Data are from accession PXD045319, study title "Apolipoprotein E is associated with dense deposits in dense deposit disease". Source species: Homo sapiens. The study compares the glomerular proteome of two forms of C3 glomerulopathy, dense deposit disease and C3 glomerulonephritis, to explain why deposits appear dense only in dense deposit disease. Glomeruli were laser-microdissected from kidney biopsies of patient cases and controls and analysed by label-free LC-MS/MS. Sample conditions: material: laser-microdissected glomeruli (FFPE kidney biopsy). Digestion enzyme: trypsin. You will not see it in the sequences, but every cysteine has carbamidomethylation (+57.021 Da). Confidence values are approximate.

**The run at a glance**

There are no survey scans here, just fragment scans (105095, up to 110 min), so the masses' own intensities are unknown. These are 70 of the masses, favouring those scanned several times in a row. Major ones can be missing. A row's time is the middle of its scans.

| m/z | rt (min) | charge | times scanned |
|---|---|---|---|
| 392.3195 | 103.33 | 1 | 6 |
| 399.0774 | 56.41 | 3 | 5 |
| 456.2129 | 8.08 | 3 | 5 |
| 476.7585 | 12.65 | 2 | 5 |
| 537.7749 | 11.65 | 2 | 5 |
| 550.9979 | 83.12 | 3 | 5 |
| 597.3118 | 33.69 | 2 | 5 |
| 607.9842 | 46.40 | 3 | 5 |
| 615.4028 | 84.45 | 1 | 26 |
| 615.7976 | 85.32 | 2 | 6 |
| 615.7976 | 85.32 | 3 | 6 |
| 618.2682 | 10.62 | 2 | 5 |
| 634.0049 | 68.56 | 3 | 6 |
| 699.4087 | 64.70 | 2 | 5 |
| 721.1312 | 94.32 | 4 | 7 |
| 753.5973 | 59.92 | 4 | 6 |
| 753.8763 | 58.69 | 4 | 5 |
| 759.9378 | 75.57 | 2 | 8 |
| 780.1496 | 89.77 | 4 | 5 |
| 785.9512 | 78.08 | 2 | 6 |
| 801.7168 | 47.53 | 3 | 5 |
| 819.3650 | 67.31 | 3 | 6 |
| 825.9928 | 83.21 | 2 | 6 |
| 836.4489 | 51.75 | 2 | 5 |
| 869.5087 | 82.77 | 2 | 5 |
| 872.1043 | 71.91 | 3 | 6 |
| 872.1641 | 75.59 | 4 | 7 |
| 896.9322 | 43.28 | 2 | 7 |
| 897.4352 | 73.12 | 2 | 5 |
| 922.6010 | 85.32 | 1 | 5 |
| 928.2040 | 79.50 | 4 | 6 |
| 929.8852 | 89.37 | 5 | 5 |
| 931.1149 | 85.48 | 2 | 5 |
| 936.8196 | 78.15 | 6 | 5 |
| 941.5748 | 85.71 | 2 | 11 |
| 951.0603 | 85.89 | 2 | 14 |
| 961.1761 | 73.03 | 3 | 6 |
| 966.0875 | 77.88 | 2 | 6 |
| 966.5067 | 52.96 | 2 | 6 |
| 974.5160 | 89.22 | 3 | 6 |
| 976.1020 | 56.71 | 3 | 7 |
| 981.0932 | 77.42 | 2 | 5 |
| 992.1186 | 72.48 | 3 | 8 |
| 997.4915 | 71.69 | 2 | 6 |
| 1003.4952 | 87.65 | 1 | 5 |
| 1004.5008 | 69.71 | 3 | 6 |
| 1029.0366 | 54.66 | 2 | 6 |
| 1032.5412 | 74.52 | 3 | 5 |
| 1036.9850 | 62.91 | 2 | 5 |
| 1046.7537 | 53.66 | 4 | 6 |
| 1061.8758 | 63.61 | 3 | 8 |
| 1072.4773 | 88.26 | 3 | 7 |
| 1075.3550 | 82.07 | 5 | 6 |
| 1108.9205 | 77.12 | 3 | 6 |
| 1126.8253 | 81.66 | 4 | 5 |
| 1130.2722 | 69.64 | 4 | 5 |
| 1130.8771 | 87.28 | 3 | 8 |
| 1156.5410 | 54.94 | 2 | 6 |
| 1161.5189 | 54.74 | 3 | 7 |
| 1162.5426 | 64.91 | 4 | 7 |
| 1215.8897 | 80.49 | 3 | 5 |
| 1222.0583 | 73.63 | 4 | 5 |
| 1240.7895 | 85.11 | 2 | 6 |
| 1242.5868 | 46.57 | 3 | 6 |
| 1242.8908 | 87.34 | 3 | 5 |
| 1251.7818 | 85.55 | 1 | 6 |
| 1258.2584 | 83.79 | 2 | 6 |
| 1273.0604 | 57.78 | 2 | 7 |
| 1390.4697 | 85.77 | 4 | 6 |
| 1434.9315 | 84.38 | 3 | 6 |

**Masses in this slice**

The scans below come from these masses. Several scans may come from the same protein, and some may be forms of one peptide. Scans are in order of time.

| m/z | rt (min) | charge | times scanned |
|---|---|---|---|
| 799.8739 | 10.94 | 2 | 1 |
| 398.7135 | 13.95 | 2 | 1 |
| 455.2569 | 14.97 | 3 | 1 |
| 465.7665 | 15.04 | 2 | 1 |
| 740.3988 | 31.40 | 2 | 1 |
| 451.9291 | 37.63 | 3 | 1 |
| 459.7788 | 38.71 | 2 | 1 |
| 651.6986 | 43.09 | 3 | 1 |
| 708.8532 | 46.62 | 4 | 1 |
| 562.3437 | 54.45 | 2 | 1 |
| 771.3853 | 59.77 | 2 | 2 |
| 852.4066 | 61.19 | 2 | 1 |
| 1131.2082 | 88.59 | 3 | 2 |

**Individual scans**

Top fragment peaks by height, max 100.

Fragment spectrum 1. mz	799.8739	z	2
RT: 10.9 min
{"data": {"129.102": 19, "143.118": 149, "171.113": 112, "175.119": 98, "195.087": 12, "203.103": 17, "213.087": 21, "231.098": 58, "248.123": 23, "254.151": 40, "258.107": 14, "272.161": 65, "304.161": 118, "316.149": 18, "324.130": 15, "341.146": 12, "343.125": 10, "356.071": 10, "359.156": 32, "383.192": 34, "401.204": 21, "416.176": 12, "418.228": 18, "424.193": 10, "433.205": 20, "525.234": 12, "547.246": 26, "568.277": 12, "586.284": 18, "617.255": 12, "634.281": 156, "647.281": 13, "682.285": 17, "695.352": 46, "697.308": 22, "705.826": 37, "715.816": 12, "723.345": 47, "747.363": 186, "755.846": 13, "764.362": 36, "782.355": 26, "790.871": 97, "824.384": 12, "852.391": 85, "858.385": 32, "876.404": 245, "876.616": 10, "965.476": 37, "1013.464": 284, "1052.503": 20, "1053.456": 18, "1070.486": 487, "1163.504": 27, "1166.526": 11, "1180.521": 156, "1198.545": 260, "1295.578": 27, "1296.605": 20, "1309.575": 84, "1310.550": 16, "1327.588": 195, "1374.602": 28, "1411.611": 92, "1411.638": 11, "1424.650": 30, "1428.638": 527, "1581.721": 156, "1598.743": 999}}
Possible peptides:
1) AVTEQGHELSNEER (confident)
What each peak is: 143.118 [a2]; 171.113 [b2]; 175.119 [y1]; 195.087 [internal GH]; 203.103 [internal TE-CO]; 213.087 [internal TE-H2O]; 231.098 [internal TE]; 254.151 [b3-H2O]; 258.107 [internal EQ]; 272.161 [b3]; 304.161 [y2]; 324.130 [internal GHE]; 341.146 [internal TEQ-H2O]; 359.156 [internal TEQ]; 383.192 [b4-H2O]; 401.204 [b4]; 416.176 [y3-NH3]; 433.205 [y3]; 547.246 [y4]; 568.277 [b6-H2O]; 586.284 [b6]; 617.255 [y5-NH3]; 634.281 [y5]; 695.352 [a7]; 723.345 [b7]; 747.363 [y6]; 755.846 [y13-NH3²⁺]; 764.362 [y13²⁺]; 790.871 [parent-H2O²⁺]; 852.391 [b8]; 876.404 [y7]; 965.476 [b9]; 1013.464 [y8]; 1052.503 [b10]; 1053.456 [y9-NH3]; 1070.486 [y9]; 1198.545 [y10]; 1295.578 [b12]; 1309.575 [y11-H2O]; 1310.550 [y11-NH3]; 1327.588 [y11]; 1411.611 [y12-NH3]; 1428.638 [y12]; 1598.743 [parent]

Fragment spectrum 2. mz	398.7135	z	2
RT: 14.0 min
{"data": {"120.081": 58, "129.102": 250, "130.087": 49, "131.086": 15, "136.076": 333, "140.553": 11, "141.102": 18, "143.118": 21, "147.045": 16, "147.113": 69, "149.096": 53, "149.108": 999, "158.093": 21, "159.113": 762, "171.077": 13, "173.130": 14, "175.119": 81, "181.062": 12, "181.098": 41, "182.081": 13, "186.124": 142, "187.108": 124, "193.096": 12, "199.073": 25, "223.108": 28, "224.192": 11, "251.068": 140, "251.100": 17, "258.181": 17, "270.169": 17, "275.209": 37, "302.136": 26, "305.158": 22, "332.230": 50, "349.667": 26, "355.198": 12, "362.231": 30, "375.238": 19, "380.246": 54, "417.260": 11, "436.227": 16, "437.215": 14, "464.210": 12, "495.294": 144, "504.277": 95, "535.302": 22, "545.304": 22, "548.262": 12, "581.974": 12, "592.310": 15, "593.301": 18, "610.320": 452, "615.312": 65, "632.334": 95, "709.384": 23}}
Possible peptides:
1) SVDYGKK (confident)
What each peak is: 129.102 [y1-H2O]; 130.087 [y1-NH3]; 136.076 [Y immonium]; 147.113 [y1]; 159.113 [a2]; 186.124 [internal GK]; 187.108 [b2]; 258.181 [y2-NH3]; 275.209 [y2]; 302.136 [b3]; 332.230 [y3]; 355.198 [y6²⁺]; 495.294 [y4]; 592.310 [y5-H2O]; 593.301 [y5-NH3]; 610.320 [y5]; 709.384 [y6]

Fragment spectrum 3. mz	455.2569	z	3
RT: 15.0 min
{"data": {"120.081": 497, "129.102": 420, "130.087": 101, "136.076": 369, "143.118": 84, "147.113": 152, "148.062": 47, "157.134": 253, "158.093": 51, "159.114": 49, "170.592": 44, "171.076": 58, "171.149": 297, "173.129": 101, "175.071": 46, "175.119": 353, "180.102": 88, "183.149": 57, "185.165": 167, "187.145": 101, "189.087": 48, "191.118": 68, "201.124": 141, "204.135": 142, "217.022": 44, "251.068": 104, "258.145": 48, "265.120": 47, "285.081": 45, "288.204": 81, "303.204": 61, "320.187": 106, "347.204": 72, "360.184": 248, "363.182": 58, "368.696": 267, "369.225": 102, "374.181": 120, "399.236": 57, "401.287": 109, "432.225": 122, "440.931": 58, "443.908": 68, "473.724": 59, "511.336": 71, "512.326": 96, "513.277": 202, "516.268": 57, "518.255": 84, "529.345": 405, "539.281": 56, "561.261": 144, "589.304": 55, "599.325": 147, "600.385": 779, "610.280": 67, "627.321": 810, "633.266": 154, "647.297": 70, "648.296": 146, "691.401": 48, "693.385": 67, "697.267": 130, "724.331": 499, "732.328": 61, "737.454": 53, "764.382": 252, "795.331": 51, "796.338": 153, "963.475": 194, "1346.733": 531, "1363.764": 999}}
Possible peptides:
1) RLENNHAQLLR (confident)
What each peak is: 158.093 [y1-NH3]; 175.119 [y1]; 191.118 [b3-H2O²⁺]; 288.204 [y2]; 369.225 [y6²⁺]; 374.181 [b6-NH3²⁺]; 399.236 [b3]; 401.287 [y3]; 473.724 [b8-NH3²⁺]; 511.336 [y4-H2O]; 513.277 [b4]; 529.345 [y4]; 539.281 [y9-NH3²⁺]; 599.325 [a5]; 600.385 [y5]; 627.321 [b5]; 764.382 [b6]; 963.475 [b8]; 1363.764 [parent]

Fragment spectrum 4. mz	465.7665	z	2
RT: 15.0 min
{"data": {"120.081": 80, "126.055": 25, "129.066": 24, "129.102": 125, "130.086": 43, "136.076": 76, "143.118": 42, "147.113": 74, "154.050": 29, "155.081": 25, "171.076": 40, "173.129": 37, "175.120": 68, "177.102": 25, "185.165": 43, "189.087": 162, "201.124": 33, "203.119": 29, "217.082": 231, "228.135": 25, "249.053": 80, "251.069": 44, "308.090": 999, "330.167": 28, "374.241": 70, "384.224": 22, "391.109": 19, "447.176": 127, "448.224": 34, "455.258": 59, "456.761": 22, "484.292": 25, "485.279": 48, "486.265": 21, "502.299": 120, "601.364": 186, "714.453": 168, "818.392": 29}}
Possible peptides:
1) SELVQK[+27.9949]AK (probable)
What each peak is: 129.102 [y1-H2O]; 130.086 [y1-NH3]; 147.113 [y1]; 189.087 [a2]; 201.124 [y2-NH3]; 217.082 [b2]; 330.167 [b3]; 374.241 [y3]; 384.224 [internal VQK[+27.9949]]; 456.761 [parent-H2O²⁺]; 484.292 [y4-H2O]; 485.279 [y4-NH3]; 502.299 [y4]; 601.364 [y5]; 714.453 [y6]

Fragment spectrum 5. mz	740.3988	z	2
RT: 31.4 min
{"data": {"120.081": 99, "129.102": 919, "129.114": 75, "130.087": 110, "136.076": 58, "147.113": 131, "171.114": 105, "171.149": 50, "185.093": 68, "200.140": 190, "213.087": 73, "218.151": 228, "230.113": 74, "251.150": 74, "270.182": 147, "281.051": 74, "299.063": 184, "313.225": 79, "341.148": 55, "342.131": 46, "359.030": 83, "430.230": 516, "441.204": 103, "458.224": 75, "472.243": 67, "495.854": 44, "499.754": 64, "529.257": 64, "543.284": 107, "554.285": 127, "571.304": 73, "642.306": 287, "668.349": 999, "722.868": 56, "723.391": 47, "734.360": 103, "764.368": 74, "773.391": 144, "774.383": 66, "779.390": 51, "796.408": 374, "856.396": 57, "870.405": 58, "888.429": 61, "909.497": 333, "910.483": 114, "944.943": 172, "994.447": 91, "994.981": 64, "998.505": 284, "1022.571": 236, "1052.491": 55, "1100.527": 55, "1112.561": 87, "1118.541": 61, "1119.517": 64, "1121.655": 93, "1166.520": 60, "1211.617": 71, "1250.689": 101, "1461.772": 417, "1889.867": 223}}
Possible peptides:
1) QTEVLLQPNPNAR (confident)
What each peak is: 129.114 [R immonium]; 213.087 [b2-NH3]; 230.113 [b2]; 341.148 [b3-H2O]; 342.131 [b3-NH3]; 430.230 [a4]; 441.204 [b4-NH3]; 458.224 [b4]; 554.285 [b5-NH3]; 571.304 [b5]; 668.349 [y6]; 779.390 [y7-NH3]; 796.408 [y7]; 909.497 [b8]; 1022.571 [y9]; 1121.655 [y10]; 1250.689 [y11]

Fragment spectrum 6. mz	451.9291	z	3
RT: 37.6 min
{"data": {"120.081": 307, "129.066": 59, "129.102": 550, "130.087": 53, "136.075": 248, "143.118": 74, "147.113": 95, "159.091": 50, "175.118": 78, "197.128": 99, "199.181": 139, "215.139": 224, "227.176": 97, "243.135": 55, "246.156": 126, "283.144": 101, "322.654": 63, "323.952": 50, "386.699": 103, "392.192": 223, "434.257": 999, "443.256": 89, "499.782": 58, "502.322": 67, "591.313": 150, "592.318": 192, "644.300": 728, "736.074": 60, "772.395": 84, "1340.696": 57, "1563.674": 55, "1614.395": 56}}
Possible peptides:
1) EIILLKPEGDAR (confident)
What each peak is: 175.118 [y1]; 215.139 [a2]; 243.135 [b2]; 246.156 [y2]; 322.654 [y6²⁺]; 386.699 [y7²⁺]; 499.782 [y9²⁺]; 644.300 [y6]; 772.395 [y7]

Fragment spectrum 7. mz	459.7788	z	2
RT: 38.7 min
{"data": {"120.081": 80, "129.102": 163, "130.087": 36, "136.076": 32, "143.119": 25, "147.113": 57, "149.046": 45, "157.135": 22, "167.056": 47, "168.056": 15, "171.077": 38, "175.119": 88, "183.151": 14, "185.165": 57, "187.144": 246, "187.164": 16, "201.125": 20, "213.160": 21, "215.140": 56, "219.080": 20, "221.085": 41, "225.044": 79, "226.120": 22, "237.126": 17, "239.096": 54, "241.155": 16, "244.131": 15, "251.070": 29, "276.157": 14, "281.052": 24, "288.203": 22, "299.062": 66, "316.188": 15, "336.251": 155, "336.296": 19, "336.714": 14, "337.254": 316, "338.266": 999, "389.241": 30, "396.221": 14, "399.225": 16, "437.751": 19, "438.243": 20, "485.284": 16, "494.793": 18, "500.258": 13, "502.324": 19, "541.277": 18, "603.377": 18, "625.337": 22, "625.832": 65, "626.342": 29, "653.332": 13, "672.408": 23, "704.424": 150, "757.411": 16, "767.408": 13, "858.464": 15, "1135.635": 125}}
Possible peptides:
1) TLTTLLEK (confident)
What each peak is: 129.102 [y1-H2O]; 130.087 [y1-NH3]; 147.113 [y1]; 187.144 [a2]; 215.140 [b2]; 276.157 [y2]; 316.188 [b3]; 389.241 [y3]; 399.225 [b4-H2O]; 502.324 [y4]; 603.377 [y5]; 704.424 [y6]

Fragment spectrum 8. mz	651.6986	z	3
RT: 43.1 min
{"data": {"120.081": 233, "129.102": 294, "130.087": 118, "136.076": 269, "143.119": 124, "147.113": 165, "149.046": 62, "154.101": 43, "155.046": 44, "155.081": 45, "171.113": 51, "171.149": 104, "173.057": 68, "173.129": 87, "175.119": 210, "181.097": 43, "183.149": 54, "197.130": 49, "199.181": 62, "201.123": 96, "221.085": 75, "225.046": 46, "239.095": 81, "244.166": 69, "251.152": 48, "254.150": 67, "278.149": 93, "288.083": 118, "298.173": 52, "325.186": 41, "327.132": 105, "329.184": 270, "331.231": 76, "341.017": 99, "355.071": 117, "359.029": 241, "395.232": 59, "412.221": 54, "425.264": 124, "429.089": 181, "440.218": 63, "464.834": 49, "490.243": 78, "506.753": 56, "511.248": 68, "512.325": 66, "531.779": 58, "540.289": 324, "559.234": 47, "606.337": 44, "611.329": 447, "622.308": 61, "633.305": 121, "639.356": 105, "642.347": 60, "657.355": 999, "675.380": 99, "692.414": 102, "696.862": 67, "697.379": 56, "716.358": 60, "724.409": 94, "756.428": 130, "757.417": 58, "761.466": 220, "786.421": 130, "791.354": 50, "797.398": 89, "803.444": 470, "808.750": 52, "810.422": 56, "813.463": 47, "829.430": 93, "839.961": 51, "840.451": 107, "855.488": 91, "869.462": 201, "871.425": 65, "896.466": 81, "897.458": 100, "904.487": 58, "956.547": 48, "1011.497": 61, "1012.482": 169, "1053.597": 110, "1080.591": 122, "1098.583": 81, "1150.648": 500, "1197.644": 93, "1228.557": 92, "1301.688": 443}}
Possible peptides:
1) KVGINYQPPTVVPGGDLAK (confident)
What each peak is: 129.102 [y1-H2O]; 130.087 [y1-NH3]; 136.076 [Y immonium]; 147.113 [y1]; 201.123 [y2-NH3]; 254.150 [internal VPG]; 327.132 [internal PGGD]; 329.184 [y7²⁺]; 331.231 [y3]; 395.232 [internal PPTV]; 440.218 [internal PGGDL]; 511.248 [internal PGGDLA]; 512.325 [b5]; 639.356 [y7-H2O]; 657.355 [y7]; 675.380 [b6]; 756.428 [y8]; 786.421 [b7-NH3]; 803.444 [b7]; 855.488 [y9]; 904.487 [y18-NH3²⁺]; 956.547 [y10]; 1053.597 [y11]; 1080.591 [b10-H2O]; 1098.583 [b10]; 1150.648 [y12]; 1197.644 [b11]

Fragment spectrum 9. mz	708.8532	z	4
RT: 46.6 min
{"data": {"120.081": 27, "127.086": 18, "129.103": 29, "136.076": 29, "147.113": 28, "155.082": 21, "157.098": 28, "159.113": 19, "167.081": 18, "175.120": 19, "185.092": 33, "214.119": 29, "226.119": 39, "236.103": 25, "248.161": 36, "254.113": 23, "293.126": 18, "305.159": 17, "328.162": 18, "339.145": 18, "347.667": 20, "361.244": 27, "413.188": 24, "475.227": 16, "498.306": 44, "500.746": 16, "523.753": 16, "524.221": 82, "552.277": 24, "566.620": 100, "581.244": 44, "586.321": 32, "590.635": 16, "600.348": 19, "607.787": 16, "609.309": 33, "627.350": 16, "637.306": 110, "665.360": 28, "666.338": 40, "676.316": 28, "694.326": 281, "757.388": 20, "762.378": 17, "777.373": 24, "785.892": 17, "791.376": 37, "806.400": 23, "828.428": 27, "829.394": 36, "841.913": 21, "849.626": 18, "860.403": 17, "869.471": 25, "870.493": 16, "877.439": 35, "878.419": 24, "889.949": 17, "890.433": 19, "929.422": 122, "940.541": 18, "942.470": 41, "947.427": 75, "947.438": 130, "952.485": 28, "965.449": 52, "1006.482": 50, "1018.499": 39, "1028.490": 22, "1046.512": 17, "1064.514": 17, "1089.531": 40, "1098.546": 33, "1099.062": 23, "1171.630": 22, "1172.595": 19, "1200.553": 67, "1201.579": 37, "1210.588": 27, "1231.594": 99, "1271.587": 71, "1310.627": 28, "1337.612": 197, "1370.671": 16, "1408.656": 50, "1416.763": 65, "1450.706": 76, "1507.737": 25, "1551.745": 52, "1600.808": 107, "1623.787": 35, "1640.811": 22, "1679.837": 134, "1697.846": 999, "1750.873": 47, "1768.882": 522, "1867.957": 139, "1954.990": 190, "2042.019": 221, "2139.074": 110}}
Possible peptides:
1) GGHSGQLGPSSVAPSFRPEDELEHLTK (confident)
What each peak is: 120.081 [F immonium]; 127.086 [internal GP-CO]; 129.103 [y1-H2O]; 147.113 [y1]; 155.082 [internal GP]; 157.098 [internal PS-CO]; 167.081 [internal PS-H2O]; 185.092 [internal PS]; 248.161 [y2]; 339.145 [b4]; 347.667 [b8²⁺]; 361.244 [y3]; 498.306 [y4]; 523.753 [b12-H2O²⁺]; 524.221 [b6]; 566.620 [y14³⁺]; 609.309 [a7]; 627.350 [y5]; 637.306 [b7]; 676.316 [b8-H2O]; 694.326 [b8]; 757.388 [y12²⁺]; 791.376 [b9]; 860.403 [b10-H2O]; 869.471 [y7]; 878.419 [b10]; 947.438 [b11-H2O]; 965.449 [b11]; 1046.512 [b12-H2O]; 1064.514 [b12]; 1089.531 [y20-H2O²⁺]; 1098.546 [y20²⁺]; 1210.588 [y10]; 1600.808 [y13]; 1679.837 [y14-H2O]; 1697.846 [y14]; 1750.873 [y15-H2O]; 1768.882 [y15]; 1867.957 [y16]; 1954.990 [y17]; 2042.019 [y18]; 2139.074 [y19]

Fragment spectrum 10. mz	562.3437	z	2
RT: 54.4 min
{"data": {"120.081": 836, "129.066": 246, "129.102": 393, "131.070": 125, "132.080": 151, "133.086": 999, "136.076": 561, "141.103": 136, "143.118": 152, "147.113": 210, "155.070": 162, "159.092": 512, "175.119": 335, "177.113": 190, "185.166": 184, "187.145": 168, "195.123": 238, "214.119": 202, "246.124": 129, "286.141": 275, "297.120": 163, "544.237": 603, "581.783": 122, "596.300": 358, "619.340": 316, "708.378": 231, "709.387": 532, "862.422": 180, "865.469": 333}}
Possible peptides: no confident match

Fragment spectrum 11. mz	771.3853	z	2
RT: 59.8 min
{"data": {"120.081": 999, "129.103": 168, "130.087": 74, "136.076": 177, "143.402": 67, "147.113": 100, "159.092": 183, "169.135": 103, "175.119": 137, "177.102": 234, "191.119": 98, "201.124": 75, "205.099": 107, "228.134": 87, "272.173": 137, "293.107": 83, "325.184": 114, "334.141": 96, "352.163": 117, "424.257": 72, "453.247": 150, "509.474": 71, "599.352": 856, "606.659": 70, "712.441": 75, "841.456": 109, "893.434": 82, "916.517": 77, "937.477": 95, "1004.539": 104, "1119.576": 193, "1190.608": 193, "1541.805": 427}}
Possible peptides:
1) GFFADYEIPNLQK (confident)
What each peak is: 120.081 [F immonium]; 129.103 [y1-H2O]; 130.087 [y1-NH3]; 136.076 [Y immonium]; 147.113 [y1]; 177.102 [a2]; 205.099 [b2]; 228.134 [internal NL]; 334.141 [internal FAD]; 352.163 [b3]; 453.247 [internal PNLQ]; 599.352 [y5]; 712.441 [y6]; 1004.539 [y8]; 1119.576 [y9]; 1190.608 [y10]

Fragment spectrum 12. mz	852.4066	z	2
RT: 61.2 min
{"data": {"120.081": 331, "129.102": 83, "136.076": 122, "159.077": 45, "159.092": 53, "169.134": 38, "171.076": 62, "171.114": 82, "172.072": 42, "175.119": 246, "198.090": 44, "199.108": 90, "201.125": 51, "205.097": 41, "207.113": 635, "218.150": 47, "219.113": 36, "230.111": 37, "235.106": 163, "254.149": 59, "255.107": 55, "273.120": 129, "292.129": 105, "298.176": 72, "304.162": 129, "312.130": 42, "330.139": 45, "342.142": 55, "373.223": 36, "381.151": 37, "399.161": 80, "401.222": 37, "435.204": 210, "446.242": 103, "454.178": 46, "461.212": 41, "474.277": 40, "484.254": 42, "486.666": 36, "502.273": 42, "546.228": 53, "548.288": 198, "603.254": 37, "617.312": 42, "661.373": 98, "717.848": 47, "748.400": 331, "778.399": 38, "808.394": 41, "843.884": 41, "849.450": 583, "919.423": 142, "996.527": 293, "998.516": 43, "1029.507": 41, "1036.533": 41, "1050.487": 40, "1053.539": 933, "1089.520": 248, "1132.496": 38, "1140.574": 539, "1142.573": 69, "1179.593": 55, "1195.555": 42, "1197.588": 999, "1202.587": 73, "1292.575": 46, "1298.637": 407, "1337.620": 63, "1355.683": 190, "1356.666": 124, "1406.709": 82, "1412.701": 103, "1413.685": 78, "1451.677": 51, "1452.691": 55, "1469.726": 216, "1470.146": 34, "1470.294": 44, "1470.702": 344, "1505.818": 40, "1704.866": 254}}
Possible peptides:
1) SFGGGTGSGFTSLLMER (confident)
What each peak is: 120.081 [F immonium]; 159.077 [internal GT]; 172.072 [internal GGG]; 175.119 [y1]; 201.125 [internal SL]; 205.097 [internal FG]; 207.113 [a2]; 235.106 [b2]; 273.120 [internal GGGT]; 292.129 [b3]; 304.162 [y2]; 435.204 [y3]; 546.228 [b7-H2O]; 548.288 [y4]; 661.373 [y5]; 748.400 [y6]; 843.884 [parent-NH3²⁺]; 849.450 [y7]; 996.527 [y8]; 1036.533 [y9-NH3]; 1053.539 [y9]; 1140.574 [y10]; 1179.593 [y11-H2O]; 1197.588 [y11]; 1298.637 [y12]; 1355.683 [y13]; 1412.701 [y14]; 1451.677 [y15-H2O]; 1452.691 [y15-NH3]; 1469.726 [y15]

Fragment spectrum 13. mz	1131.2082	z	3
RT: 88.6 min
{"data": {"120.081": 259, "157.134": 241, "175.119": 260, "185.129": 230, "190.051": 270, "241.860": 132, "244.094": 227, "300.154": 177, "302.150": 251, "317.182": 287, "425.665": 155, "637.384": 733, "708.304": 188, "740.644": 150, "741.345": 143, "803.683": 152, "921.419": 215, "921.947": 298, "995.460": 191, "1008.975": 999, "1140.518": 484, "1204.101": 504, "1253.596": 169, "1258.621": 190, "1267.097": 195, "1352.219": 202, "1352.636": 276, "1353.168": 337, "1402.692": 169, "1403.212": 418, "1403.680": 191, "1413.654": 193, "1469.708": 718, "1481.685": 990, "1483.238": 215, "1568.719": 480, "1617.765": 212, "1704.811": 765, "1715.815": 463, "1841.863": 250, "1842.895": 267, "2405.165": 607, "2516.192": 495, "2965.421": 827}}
Possible peptides: no confident match

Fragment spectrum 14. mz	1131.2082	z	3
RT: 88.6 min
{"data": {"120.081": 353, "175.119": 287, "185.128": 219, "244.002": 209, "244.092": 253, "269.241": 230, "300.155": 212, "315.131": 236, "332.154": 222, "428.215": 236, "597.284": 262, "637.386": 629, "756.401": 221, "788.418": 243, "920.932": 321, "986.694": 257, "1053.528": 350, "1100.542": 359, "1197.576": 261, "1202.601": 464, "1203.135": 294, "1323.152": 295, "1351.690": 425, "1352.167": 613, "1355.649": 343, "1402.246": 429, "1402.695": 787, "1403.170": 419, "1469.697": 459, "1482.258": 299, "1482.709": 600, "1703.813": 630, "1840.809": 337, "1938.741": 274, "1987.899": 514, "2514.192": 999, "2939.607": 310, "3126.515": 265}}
Against scan 12, this peptide measures about 1687.80 Da heavier. Shared peaks include that scan's y1, y9, y11 and y15.
Possible peptides:
1) LADQCTGLQ[+0.9840]GFLVFHSFGGGTGSGFTSLLMER (likely)
What each peak is: 120.081 [F immonium]; 175.119 [y1]; 185.128 [b2]; 244.092 [internal DQ]; 300.155 [b3]; 315.131 [internal ADQ]; 428.215 [b4]; 920.932 [y18²⁺]; 1053.528 [y9]; 1100.542 [y21²⁺]; 1197.576 [y11]; 1202.601 [y23²⁺]; 1352.167 [y26²⁺]; 1355.649 [y13]; 1402.695 [y27²⁺]; 1469.697 [y15]; 1482.709 [y28²⁺]; 1703.813 [y17]; 1987.899 [y19]

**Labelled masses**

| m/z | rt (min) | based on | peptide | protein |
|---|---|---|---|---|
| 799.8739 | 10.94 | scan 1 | AVTEQGHELSNEER | YWHAB |
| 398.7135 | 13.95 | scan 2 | SVDYGKK | TUBA1B (or a close relative) |
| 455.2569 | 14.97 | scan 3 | RLENNHAQLLR | CAVIN2 |
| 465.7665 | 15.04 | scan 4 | SELVQK[+27.9949]AK | YWHAB |
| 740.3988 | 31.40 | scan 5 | QTEVLLQPNPNAR | SH3GLB1 |
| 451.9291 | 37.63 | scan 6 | EIILLKPEGDAR | SYNE2 |
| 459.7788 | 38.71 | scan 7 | TLTTLLEK | EXOC8 |
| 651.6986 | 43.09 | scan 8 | KVGINYQPPTVVPGGDLAK | TUBA1B (or a close relative) |
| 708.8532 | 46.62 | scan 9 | GGHSGQLGPSSVAPSFRPEDELEHLTK | LPP |
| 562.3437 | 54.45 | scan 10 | unlabelled | - |
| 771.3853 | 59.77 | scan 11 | GFFADYEIPNLQK | BST1 |
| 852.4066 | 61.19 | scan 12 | SFGGGTGSGFTSLLMER | TUBA1B (or a close relative) |
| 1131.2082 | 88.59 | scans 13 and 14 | LADQCTGLQ[+0.9840]GFLVFHSFGGGTGSGFTSLLMER (uncertain) | TUBA1B (or a close relative), if the peptide is right |

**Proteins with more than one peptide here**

- Scans 1 and 4: 2 peptides of 14-3-3 protein beta/alpha (YWHAB, P31946). These scans cover residues 6-13 and 30-43 of its 246 residues.
- Scans 2, 8 and 12: 3 peptides of Tubulin alpha-1B chain (TUBA1B, P68363). These scans cover residues 140-156, 158-164 and 352-370 of its 451 residues. Each could also come from a close relative. Scan 14 may belong here too.